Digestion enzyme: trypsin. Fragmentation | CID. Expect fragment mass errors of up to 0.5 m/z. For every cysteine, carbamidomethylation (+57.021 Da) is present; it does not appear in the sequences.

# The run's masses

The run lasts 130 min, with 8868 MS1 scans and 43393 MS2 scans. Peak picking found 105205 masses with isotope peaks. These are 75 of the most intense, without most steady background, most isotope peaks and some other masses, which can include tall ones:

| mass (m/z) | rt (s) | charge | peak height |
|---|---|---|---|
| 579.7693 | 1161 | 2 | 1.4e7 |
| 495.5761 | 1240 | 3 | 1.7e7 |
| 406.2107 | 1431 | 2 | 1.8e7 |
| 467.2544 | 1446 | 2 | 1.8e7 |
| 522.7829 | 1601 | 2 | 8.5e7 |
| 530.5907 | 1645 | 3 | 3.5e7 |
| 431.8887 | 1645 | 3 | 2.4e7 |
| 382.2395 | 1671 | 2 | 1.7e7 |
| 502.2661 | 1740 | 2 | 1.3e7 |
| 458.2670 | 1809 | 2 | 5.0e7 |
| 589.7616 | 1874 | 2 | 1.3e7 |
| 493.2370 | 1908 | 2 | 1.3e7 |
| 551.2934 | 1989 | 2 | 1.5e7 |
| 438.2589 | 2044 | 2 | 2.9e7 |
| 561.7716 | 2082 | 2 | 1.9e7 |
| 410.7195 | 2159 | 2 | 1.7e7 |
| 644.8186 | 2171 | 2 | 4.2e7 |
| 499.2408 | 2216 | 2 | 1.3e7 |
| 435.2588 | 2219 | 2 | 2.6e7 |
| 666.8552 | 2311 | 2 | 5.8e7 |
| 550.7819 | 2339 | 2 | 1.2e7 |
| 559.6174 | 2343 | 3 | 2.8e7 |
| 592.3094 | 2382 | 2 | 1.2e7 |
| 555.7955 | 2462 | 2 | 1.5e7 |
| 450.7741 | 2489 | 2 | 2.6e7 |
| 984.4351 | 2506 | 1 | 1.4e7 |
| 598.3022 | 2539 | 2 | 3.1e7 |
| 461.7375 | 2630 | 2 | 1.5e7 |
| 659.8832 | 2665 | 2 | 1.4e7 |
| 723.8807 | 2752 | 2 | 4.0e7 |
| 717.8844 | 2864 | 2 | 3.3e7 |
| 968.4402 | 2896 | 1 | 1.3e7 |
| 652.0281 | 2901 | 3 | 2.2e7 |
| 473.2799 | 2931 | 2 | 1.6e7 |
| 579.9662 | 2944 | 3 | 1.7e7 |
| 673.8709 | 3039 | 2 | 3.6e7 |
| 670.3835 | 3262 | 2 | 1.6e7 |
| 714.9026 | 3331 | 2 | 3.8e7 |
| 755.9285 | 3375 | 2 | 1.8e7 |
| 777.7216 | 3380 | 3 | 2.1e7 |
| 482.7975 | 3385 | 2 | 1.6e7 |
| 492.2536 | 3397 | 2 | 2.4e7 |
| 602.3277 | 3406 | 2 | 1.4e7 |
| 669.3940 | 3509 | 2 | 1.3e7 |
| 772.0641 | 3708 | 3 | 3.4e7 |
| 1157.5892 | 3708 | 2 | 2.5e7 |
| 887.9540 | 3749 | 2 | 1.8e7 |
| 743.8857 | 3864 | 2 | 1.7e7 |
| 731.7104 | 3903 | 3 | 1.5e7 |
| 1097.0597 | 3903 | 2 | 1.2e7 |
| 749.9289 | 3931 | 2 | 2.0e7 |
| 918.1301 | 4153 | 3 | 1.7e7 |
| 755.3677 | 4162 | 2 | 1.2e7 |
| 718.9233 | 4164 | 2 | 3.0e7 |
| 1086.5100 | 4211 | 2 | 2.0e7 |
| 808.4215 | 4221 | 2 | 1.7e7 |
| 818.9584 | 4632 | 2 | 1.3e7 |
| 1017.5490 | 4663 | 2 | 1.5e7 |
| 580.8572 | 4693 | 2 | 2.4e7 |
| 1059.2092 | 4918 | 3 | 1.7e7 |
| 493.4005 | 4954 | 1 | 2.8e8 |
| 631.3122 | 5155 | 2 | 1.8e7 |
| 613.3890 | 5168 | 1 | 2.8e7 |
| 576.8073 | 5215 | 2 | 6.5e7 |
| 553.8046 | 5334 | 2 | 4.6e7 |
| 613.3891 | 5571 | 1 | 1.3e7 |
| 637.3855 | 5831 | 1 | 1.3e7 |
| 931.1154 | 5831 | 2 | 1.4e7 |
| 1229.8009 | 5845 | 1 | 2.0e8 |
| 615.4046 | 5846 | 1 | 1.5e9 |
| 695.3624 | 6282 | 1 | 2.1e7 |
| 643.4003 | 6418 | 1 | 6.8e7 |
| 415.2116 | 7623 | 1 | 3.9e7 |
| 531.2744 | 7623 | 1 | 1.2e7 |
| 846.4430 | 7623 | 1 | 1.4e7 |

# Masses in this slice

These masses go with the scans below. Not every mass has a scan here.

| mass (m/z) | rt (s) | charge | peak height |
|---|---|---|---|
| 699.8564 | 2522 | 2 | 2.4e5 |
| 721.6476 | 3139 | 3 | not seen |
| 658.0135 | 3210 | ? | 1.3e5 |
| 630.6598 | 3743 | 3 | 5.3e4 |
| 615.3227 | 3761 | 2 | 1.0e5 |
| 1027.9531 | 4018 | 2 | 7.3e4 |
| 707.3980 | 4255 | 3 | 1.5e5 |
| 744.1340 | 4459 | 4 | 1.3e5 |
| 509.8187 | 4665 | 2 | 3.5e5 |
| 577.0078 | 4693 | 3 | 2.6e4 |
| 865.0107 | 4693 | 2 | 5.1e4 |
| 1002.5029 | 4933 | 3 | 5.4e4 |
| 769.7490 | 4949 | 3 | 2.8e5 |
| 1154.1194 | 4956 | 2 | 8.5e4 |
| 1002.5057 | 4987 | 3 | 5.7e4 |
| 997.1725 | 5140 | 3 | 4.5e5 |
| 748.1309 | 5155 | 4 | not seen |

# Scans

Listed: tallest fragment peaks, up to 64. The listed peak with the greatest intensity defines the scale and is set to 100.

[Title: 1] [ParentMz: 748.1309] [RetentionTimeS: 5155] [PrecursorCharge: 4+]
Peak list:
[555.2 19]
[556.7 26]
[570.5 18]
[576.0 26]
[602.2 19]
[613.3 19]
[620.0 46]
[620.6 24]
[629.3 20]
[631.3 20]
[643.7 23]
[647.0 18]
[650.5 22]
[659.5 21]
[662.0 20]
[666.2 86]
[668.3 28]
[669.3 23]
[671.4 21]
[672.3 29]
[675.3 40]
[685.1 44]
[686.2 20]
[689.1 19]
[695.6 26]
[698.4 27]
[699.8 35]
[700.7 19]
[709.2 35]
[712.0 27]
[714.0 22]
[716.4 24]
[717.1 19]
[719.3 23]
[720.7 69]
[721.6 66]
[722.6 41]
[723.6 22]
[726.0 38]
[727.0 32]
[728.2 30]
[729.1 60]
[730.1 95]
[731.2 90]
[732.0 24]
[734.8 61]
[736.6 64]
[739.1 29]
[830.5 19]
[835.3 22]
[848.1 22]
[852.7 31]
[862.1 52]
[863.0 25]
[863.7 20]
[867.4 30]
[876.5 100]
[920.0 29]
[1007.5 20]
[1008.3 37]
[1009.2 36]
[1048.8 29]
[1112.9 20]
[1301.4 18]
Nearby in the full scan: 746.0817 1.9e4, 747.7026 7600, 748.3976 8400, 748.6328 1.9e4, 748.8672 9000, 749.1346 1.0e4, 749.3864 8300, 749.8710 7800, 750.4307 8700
Explained peaks: y5 602.2, y12^2 734.8, y14^2 876.5, b11^2 620.0, b12^2 668.3, b14^2 835.3, b16^2 920.0, b18^2 1048.8, b12-H2O^2 659.5
Peptide matches:
#1 IFSHPDVLAEEPWFGIEQEYTLLQK: fairly high

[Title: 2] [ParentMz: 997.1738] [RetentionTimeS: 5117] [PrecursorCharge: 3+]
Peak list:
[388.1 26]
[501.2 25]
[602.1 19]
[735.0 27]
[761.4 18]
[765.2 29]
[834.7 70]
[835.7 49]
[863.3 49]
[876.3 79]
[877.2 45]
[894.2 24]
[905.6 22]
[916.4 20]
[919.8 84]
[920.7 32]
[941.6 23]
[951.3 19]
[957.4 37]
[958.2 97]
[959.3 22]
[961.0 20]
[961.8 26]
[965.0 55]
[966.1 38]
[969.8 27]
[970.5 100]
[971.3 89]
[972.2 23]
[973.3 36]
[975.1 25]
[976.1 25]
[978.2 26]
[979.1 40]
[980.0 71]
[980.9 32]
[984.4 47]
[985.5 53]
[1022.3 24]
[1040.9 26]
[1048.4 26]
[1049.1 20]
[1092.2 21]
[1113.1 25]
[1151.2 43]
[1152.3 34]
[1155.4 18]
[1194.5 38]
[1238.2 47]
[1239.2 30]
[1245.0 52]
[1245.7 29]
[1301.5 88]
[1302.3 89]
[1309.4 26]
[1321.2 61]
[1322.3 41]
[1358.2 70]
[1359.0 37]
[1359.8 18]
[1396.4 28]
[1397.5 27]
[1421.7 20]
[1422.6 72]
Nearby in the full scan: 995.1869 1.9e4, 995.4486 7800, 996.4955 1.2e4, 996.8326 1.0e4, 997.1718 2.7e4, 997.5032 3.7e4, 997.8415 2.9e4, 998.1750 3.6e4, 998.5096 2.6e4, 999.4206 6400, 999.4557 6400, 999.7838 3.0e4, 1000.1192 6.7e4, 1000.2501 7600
Same neutral mass as scan 1, at another charge. The peaks in common include that scan's b16^2, b18^2, y5, y12^2 and y14^2.
Explained peaks: y3 388.1, y4 501.2, y5 602.1, y6 765.2, y7 894.2, y8 1022.3, y9 1151.2, y12^2 735.0, y14^2 876.3, y17^2 1040.9, b11 1238.2, b13^2 761.4, b14^2 834.7, b15^2 863.3, b16^2 919.8, b17^2 984.4, b18^2 1048.4, b19^2 1113.1, b20^2 1194.5, b21^2 1245.0, b22^2 1301.5, b23^2 1358.2, b17-H2O^2 975.1, y11 or y22^2 1321.2, y9+i 1152.3, b11+i 1239.2
Peptide matches:
#1 IFSHPDVLAEEPWFGIEQEYTLLQK: high

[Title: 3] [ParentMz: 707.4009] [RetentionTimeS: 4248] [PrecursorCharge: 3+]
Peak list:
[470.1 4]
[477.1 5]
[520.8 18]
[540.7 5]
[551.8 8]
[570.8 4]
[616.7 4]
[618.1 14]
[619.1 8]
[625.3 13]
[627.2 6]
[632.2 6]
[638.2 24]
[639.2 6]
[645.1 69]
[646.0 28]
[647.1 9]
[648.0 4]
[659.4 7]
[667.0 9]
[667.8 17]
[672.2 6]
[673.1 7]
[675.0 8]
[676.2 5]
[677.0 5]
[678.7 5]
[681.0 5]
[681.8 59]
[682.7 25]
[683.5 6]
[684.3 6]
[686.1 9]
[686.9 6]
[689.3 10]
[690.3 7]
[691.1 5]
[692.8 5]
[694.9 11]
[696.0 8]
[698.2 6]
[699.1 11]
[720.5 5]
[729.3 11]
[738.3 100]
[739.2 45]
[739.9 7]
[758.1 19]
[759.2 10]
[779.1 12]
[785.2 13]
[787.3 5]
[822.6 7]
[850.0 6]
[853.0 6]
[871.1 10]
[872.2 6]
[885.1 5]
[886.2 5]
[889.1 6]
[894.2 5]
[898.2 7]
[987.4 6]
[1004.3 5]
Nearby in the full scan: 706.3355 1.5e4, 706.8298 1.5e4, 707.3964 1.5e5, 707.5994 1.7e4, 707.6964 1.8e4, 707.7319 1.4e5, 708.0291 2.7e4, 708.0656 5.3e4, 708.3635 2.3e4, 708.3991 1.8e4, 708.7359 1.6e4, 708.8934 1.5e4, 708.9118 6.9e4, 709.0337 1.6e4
Explained peaks: y5 477.1, y7 645.1, y8 758.1, y9 871.1, b11^2 625.3, b12^2 681.8, b13^2 738.3, b13-H2O^2 729.3, y7+i 646.0, y8+i 759.2, y9+i 872.2
Peptide matches:
#1 VDRPVSTAIYFLLPAGSVSK: medium

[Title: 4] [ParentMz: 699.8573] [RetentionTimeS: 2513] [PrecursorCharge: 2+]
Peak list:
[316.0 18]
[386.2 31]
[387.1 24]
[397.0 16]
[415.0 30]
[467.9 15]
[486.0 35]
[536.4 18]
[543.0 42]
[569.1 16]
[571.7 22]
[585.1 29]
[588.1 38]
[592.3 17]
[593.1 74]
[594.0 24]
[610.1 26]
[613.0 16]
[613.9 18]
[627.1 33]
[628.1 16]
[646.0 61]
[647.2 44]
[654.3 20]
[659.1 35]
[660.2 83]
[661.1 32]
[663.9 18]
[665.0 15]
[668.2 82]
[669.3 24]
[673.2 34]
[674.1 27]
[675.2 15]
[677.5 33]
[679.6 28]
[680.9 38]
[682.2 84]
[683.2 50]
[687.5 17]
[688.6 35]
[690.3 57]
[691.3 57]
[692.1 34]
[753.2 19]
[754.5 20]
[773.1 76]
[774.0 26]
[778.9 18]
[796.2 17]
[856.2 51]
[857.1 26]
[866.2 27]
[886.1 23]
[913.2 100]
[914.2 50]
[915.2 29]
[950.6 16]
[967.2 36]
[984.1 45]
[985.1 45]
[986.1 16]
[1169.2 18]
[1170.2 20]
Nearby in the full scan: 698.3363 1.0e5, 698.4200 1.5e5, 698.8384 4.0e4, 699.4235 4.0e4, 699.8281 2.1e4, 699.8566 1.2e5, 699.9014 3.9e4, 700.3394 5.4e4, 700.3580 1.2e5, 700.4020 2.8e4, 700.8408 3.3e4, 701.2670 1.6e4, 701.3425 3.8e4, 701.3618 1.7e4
Explained peaks: y5 646.0, y7 856.2, y8 913.2, y9 984.1, b3 316.0, b4 415.0, b5 486.0, b6 543.0, b8 753.2, b9 866.2, b11 1169.2, b11^2 585.1, b4-H2O 397.0, b5-H2O 467.9, y7+i 857.1, y8+i 914.2
Peptide matches:
#1 ADEVAGPLLM(+15.99)RPN: medium
#2 ADEVAGPLIM(+15.99)RPN: very low
Leucine and isoleucine cannot be told apart here.

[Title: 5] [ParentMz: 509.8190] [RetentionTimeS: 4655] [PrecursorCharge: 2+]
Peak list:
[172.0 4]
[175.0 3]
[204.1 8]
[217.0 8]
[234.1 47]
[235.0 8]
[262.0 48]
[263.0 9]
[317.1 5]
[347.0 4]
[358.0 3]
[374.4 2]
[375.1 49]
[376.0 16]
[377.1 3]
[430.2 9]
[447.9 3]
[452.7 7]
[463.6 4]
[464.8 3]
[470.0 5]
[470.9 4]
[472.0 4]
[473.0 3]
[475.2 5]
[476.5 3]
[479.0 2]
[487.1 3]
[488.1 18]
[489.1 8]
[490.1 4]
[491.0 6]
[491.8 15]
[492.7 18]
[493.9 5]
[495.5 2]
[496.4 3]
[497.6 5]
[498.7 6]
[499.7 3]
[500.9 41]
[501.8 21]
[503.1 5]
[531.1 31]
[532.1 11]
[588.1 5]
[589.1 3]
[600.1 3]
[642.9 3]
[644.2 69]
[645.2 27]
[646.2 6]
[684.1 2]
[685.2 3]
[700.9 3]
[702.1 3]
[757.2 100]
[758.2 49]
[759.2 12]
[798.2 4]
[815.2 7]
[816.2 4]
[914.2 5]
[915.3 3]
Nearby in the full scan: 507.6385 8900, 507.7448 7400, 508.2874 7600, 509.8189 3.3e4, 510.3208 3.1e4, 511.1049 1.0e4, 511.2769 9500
Explained peaks: y2 204.1, y3 317.1, y4 430.2, y5 531.1, y6 644.2, y7 757.2, b2 262.0, b3 375.1, b4 488.1, b3-NH3 358.0, b4-H2O 470.0, b6-H2O 684.1, b6-NH3 685.2, b7-NH3 798.2, a2 234.1, a3 347.0, precursor-H2O^2 500.9, b3+i 376.0, b4+i 489.1, y5+i 532.1, y6+i 645.2, y7+i 758.2
Peptide matches:
#1 NFLLTLLGK: high

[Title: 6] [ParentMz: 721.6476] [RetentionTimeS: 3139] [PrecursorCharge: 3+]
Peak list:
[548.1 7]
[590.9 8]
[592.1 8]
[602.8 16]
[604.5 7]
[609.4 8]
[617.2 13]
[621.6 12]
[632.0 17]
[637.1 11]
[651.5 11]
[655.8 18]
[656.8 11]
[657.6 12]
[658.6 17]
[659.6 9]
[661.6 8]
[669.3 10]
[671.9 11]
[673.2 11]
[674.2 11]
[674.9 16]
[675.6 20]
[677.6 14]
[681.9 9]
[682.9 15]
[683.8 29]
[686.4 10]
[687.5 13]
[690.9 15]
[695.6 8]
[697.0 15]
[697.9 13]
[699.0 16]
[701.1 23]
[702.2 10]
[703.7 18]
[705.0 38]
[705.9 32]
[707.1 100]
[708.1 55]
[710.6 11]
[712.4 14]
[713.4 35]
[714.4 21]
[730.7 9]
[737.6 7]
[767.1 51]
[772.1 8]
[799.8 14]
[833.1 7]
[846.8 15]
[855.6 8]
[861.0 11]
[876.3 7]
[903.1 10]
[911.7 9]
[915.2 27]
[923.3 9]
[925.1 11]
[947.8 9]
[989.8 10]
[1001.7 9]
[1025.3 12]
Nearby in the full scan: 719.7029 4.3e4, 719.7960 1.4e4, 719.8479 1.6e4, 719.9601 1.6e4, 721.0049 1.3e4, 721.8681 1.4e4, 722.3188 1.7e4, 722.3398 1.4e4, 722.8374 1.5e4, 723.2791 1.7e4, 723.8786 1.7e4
Explained peaks: nothing assigned
Peptide matches: unknown

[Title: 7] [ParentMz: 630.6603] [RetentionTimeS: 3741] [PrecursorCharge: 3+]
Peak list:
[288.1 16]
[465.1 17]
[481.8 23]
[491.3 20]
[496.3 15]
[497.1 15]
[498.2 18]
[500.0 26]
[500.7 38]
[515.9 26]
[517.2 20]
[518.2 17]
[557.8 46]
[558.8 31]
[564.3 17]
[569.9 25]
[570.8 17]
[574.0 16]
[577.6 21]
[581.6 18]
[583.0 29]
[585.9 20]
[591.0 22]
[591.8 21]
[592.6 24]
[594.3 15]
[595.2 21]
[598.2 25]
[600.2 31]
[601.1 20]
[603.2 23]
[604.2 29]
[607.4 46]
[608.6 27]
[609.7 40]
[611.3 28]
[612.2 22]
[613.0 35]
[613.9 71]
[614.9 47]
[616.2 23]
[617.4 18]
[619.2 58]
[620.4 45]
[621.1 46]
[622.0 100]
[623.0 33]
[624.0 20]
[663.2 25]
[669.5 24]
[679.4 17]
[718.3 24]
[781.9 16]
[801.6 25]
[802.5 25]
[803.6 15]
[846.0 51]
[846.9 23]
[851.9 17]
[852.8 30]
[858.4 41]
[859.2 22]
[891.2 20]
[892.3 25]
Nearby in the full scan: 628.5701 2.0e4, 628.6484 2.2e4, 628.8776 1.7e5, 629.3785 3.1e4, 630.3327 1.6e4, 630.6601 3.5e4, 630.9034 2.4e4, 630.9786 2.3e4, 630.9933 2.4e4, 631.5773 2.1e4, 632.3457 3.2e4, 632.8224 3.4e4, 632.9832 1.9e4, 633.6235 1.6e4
Explained peaks: y2 288.1, y5 663.2, y8^2 481.8, y9^2 517.2, y10^2 581.6, y15^2 852.8, b9^2 465.1, b10^2 500.7, b11^2 557.8, b16^2 858.4
Peptide matches:
#1 SVDKVEAQAADLM(+15.99)DLLR: high

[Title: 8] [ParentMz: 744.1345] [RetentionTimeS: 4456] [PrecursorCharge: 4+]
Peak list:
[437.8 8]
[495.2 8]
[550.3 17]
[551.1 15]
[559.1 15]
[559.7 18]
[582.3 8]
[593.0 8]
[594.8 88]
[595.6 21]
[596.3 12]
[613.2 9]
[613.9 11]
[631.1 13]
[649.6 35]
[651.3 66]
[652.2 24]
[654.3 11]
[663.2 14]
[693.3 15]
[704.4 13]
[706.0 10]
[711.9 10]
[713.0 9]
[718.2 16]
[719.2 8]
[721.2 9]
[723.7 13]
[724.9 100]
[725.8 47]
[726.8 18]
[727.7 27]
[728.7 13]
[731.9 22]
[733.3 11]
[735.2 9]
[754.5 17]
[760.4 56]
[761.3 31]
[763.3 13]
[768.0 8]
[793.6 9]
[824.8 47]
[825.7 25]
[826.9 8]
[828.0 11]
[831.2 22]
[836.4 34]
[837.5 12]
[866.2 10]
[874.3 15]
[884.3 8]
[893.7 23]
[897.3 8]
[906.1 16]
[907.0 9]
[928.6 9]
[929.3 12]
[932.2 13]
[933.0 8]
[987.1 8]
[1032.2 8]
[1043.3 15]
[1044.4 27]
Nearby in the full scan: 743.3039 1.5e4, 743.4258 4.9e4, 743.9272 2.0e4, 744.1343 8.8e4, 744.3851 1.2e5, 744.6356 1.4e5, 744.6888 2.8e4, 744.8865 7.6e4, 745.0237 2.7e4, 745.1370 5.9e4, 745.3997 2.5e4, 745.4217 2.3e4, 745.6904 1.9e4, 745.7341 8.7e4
Explained peaks: y8^2 437.8, y11^2 594.8, y12^2 651.3, y13^2 724.9, y14^2 760.4, y15^2 824.8, y17^2 932.2, y23^3 836.4, b11^2 613.9, b14^2 763.3, b16^2 893.7
Peptide matches:
#1 EKPLPSWSDADVEAFIAQDPVHGPVLR: high

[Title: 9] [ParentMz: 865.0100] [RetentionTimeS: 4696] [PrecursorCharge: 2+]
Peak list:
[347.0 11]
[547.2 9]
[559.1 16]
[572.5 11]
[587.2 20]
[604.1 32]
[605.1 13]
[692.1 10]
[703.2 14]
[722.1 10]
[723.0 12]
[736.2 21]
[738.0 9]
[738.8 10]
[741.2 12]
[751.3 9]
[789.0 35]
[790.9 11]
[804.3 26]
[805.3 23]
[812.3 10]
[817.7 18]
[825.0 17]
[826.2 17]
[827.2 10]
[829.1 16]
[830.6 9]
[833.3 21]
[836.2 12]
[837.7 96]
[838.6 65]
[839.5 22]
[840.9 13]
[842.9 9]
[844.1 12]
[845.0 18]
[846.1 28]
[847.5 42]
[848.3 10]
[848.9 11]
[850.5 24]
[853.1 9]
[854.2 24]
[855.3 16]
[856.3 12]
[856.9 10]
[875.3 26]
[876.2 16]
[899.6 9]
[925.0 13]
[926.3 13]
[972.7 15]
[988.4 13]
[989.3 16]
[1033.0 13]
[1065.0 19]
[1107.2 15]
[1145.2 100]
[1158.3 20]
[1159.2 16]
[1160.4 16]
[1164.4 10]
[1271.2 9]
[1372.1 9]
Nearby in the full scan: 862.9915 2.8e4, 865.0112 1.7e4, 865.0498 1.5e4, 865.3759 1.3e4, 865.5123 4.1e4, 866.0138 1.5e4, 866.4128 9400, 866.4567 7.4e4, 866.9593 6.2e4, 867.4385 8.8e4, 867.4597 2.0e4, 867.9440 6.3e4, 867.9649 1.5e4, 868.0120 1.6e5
Explained peaks: y3 347.0, y5 547.2, y6 604.1, y7 703.2, y8 804.3, y9 875.3, y10 988.4, b8 741.2, b9 854.2, y6-NH3 587.2, b13-H2O 1164.4, y6+i 605.1, b9+i 855.3, y9+i 876.2
Peptide matches:
#1 IGASEIGLLATVGVTSLK: fairly high

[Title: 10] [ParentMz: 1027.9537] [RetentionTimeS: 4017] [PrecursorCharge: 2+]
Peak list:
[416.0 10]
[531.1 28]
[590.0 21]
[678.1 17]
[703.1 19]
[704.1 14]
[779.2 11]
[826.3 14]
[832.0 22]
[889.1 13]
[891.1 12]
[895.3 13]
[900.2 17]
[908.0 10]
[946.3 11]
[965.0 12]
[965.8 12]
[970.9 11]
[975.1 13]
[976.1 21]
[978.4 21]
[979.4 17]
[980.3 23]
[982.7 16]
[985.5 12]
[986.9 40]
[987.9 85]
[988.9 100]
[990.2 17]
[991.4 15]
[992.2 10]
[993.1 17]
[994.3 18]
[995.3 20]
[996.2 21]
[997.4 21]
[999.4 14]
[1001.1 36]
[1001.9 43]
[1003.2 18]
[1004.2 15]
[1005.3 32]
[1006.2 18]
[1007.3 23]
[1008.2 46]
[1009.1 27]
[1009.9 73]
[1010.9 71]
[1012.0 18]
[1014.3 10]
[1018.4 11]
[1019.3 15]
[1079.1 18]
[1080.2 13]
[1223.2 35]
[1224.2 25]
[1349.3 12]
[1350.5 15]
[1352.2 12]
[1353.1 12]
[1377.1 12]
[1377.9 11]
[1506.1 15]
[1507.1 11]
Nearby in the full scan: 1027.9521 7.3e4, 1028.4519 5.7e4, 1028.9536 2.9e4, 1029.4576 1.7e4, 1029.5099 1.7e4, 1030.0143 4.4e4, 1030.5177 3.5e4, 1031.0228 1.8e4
Explained peaks: y3 416.0, y4 531.1, y5 678.1, y6 779.2, y8 1008.2, y11 1223.2, y12 1352.2, y15^2 826.3, b5 590.0, b6 703.1, b7 832.0, b8 889.1, b9 976.1, y8-H2O 990.2, a13 1349.3, y8+i 1009.1, y11+i 1224.2
Peptide matches:
#1 (-17.03)-QYEGELEGSADNTFDLQR: high

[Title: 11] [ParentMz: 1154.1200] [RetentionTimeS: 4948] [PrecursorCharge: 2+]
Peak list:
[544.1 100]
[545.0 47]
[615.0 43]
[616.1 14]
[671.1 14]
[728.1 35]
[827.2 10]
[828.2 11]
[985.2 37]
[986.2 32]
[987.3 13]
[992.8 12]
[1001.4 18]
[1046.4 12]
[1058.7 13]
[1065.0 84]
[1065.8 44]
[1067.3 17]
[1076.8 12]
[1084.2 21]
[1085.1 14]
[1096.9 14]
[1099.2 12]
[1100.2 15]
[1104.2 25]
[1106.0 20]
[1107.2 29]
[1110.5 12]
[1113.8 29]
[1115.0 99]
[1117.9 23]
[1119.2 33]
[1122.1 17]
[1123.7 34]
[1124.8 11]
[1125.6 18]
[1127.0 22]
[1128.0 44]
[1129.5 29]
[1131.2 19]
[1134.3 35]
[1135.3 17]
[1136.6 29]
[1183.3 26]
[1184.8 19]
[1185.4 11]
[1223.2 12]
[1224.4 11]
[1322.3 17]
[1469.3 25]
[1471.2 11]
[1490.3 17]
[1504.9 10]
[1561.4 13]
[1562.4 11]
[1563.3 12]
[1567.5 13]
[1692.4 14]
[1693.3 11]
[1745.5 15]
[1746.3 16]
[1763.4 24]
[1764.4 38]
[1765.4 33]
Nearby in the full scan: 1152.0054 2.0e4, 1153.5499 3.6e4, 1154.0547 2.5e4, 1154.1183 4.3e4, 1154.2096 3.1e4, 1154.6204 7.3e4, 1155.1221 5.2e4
Explained peaks: y5 544.1, y6 615.0, y7 728.1, y8 827.2, y10 985.2, y11 1084.2, y12 1183.3, y16 1567.5, y21^2 1046.4, b12 1223.2, b13 1322.3, y11-NH3 1067.3, b11-NH3 1107.2, y5+i 545.0, y6+i 616.1, y11+i 1085.1, b12+i 1224.4
Peptide matches:
#1 TNLNPAEVGDIVVGTVLAPGSQR: fairly high

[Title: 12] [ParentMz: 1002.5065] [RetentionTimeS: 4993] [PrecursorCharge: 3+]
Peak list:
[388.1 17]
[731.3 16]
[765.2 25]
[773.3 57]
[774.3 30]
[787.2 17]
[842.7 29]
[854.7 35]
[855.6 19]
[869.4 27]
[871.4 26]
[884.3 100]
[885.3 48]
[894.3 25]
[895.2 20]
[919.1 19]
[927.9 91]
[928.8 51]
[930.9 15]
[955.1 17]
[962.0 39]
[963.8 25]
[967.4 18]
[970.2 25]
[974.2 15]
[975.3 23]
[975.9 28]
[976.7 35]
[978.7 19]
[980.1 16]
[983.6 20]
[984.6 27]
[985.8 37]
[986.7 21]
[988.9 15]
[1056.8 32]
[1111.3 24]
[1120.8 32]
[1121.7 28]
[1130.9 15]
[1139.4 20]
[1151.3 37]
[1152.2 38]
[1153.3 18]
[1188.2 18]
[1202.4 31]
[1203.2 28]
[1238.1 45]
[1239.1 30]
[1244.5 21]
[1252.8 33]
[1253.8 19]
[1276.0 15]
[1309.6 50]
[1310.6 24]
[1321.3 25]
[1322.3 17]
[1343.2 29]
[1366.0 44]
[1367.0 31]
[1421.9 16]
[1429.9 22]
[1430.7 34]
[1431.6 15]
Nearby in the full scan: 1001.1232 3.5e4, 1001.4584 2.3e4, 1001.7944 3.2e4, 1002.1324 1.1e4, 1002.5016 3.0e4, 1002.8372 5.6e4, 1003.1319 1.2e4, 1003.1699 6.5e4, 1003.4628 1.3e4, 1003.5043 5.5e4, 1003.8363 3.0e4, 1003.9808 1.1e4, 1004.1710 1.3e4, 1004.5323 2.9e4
Explained peaks: nothing assigned
Peptide matches: no peptide assigned

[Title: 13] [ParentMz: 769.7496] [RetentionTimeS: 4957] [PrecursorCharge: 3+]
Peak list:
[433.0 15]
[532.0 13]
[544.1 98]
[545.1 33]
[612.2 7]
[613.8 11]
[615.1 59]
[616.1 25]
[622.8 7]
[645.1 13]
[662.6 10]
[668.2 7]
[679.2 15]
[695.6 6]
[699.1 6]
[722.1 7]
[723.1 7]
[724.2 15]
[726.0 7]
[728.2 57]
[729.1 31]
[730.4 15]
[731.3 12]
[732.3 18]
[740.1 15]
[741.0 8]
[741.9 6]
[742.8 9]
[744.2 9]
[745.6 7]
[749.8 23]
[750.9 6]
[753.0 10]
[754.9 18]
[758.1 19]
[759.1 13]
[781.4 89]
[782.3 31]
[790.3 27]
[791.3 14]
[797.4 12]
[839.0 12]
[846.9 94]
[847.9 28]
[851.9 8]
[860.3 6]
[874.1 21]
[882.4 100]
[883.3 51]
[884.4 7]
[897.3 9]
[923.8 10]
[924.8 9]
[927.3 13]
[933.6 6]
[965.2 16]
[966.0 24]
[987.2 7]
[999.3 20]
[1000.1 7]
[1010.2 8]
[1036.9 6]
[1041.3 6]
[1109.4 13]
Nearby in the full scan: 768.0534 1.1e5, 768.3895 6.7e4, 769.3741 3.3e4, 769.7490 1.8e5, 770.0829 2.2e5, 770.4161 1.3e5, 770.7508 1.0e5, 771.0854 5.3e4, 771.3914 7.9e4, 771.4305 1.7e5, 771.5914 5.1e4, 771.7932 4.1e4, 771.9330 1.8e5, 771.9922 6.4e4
The same neutral mass as scan 11, at another charge and at about the same time. Shared peaks include scan 11's y5, y6 and y7.
Explained peaks: y5 544.1, y6 615.1, y7 728.2, b7 740.1, b12^2 612.2, b16^2 790.3, b17^2 846.9, b18^2 882.4, b7-H2O 722.1, b16-H2O^2 781.4, y5+i 545.1, y6+i 616.1, y7+i 729.1, b7+i 741.0
Peptide matches:
#1 TNLNPAEVGDIVVGTVLAPGSQR: fairly high

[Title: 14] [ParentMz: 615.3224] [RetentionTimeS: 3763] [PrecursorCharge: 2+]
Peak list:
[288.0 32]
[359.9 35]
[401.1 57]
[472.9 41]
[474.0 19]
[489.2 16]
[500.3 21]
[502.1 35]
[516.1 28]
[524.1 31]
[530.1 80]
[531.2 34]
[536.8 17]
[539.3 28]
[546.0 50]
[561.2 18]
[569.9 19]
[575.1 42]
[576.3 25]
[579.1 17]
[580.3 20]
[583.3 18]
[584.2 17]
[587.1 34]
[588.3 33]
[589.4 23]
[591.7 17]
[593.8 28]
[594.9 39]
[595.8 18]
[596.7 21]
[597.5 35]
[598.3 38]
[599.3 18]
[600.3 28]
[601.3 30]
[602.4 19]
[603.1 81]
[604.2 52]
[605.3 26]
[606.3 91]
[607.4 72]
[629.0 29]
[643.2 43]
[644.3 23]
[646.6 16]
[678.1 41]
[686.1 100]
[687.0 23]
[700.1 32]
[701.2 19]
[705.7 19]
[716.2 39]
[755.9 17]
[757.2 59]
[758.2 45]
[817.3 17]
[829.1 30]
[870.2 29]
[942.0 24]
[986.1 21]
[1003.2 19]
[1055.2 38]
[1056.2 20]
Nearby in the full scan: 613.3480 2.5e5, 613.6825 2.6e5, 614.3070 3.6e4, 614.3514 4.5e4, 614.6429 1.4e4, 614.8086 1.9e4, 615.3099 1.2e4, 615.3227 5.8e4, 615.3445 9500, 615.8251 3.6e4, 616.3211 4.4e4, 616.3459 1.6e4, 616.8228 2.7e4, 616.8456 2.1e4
Explained peaks: y2 288.0, y3 401.1, y4 530.1, y5 643.2, y6 757.2, y8^2 500.3, b3 359.9, b4 472.9, b5 587.1, b6 700.1, b7 829.1, b5-NH3 569.9, precursor-H2O^2 606.3, y4+i 531.2, y5+i 644.3, b6+i 701.2
Peptide matches:
#1 DDELNLELIR: high

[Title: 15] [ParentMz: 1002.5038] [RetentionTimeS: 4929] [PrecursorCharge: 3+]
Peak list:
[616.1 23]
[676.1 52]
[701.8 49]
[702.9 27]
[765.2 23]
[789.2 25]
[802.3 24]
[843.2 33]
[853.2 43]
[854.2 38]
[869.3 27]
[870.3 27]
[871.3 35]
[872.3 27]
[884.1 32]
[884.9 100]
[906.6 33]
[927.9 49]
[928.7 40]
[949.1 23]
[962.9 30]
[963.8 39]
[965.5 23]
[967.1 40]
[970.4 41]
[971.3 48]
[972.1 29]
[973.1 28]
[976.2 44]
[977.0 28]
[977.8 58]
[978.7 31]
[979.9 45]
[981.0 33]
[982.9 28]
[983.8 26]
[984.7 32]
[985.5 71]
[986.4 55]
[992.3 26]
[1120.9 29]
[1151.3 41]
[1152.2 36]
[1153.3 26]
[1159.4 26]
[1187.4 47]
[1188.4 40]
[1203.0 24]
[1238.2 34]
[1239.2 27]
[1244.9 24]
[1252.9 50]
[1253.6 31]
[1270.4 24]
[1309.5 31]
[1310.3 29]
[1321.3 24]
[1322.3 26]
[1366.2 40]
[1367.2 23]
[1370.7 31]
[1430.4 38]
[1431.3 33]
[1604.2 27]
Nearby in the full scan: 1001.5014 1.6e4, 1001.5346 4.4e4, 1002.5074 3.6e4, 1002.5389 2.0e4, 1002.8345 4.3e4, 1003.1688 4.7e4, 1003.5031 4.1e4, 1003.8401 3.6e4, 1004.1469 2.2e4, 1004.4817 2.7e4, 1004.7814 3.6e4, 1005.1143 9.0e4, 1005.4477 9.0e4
Explained peaks: nothing assigned
Peptide matches: not identified

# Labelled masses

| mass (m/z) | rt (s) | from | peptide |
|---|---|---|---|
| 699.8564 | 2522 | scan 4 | ADEVAGPLLM(+15.99)RPN (I or L uncertain) |
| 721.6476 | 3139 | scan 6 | unknown |
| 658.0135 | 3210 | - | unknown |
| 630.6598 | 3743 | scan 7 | SVDKVEAQAADLM(+15.99)DLLR |
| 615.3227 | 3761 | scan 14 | DDELNLELIR |
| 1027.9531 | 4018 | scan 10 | (-17.03)-QYEGELEGSADNTFDLQR |
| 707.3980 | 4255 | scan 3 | VDRPVSTAIYFLLPAGSVSK (uncertain) |
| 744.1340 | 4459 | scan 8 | EKPLPSWSDADVEAFIAQDPVHGPVLR |
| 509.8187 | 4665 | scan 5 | NFLLTLLGK |
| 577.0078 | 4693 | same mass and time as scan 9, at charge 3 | IGASEIGLLATVGVTSLK |
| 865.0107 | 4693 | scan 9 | IGASEIGLLATVGVTSLK |
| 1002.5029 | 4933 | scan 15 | unknown |
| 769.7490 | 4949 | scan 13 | TNLNPAEVGDIVVGTVLAPGSQR |
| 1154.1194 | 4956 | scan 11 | TNLNPAEVGDIVVGTVLAPGSQR |
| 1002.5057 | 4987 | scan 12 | unknown |
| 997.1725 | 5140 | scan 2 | IFSHPDVLAEEPWFGIEQEYTLLQK |
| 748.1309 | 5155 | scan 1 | IFSHPDVLAEEPWFGIEQEYTLLQK |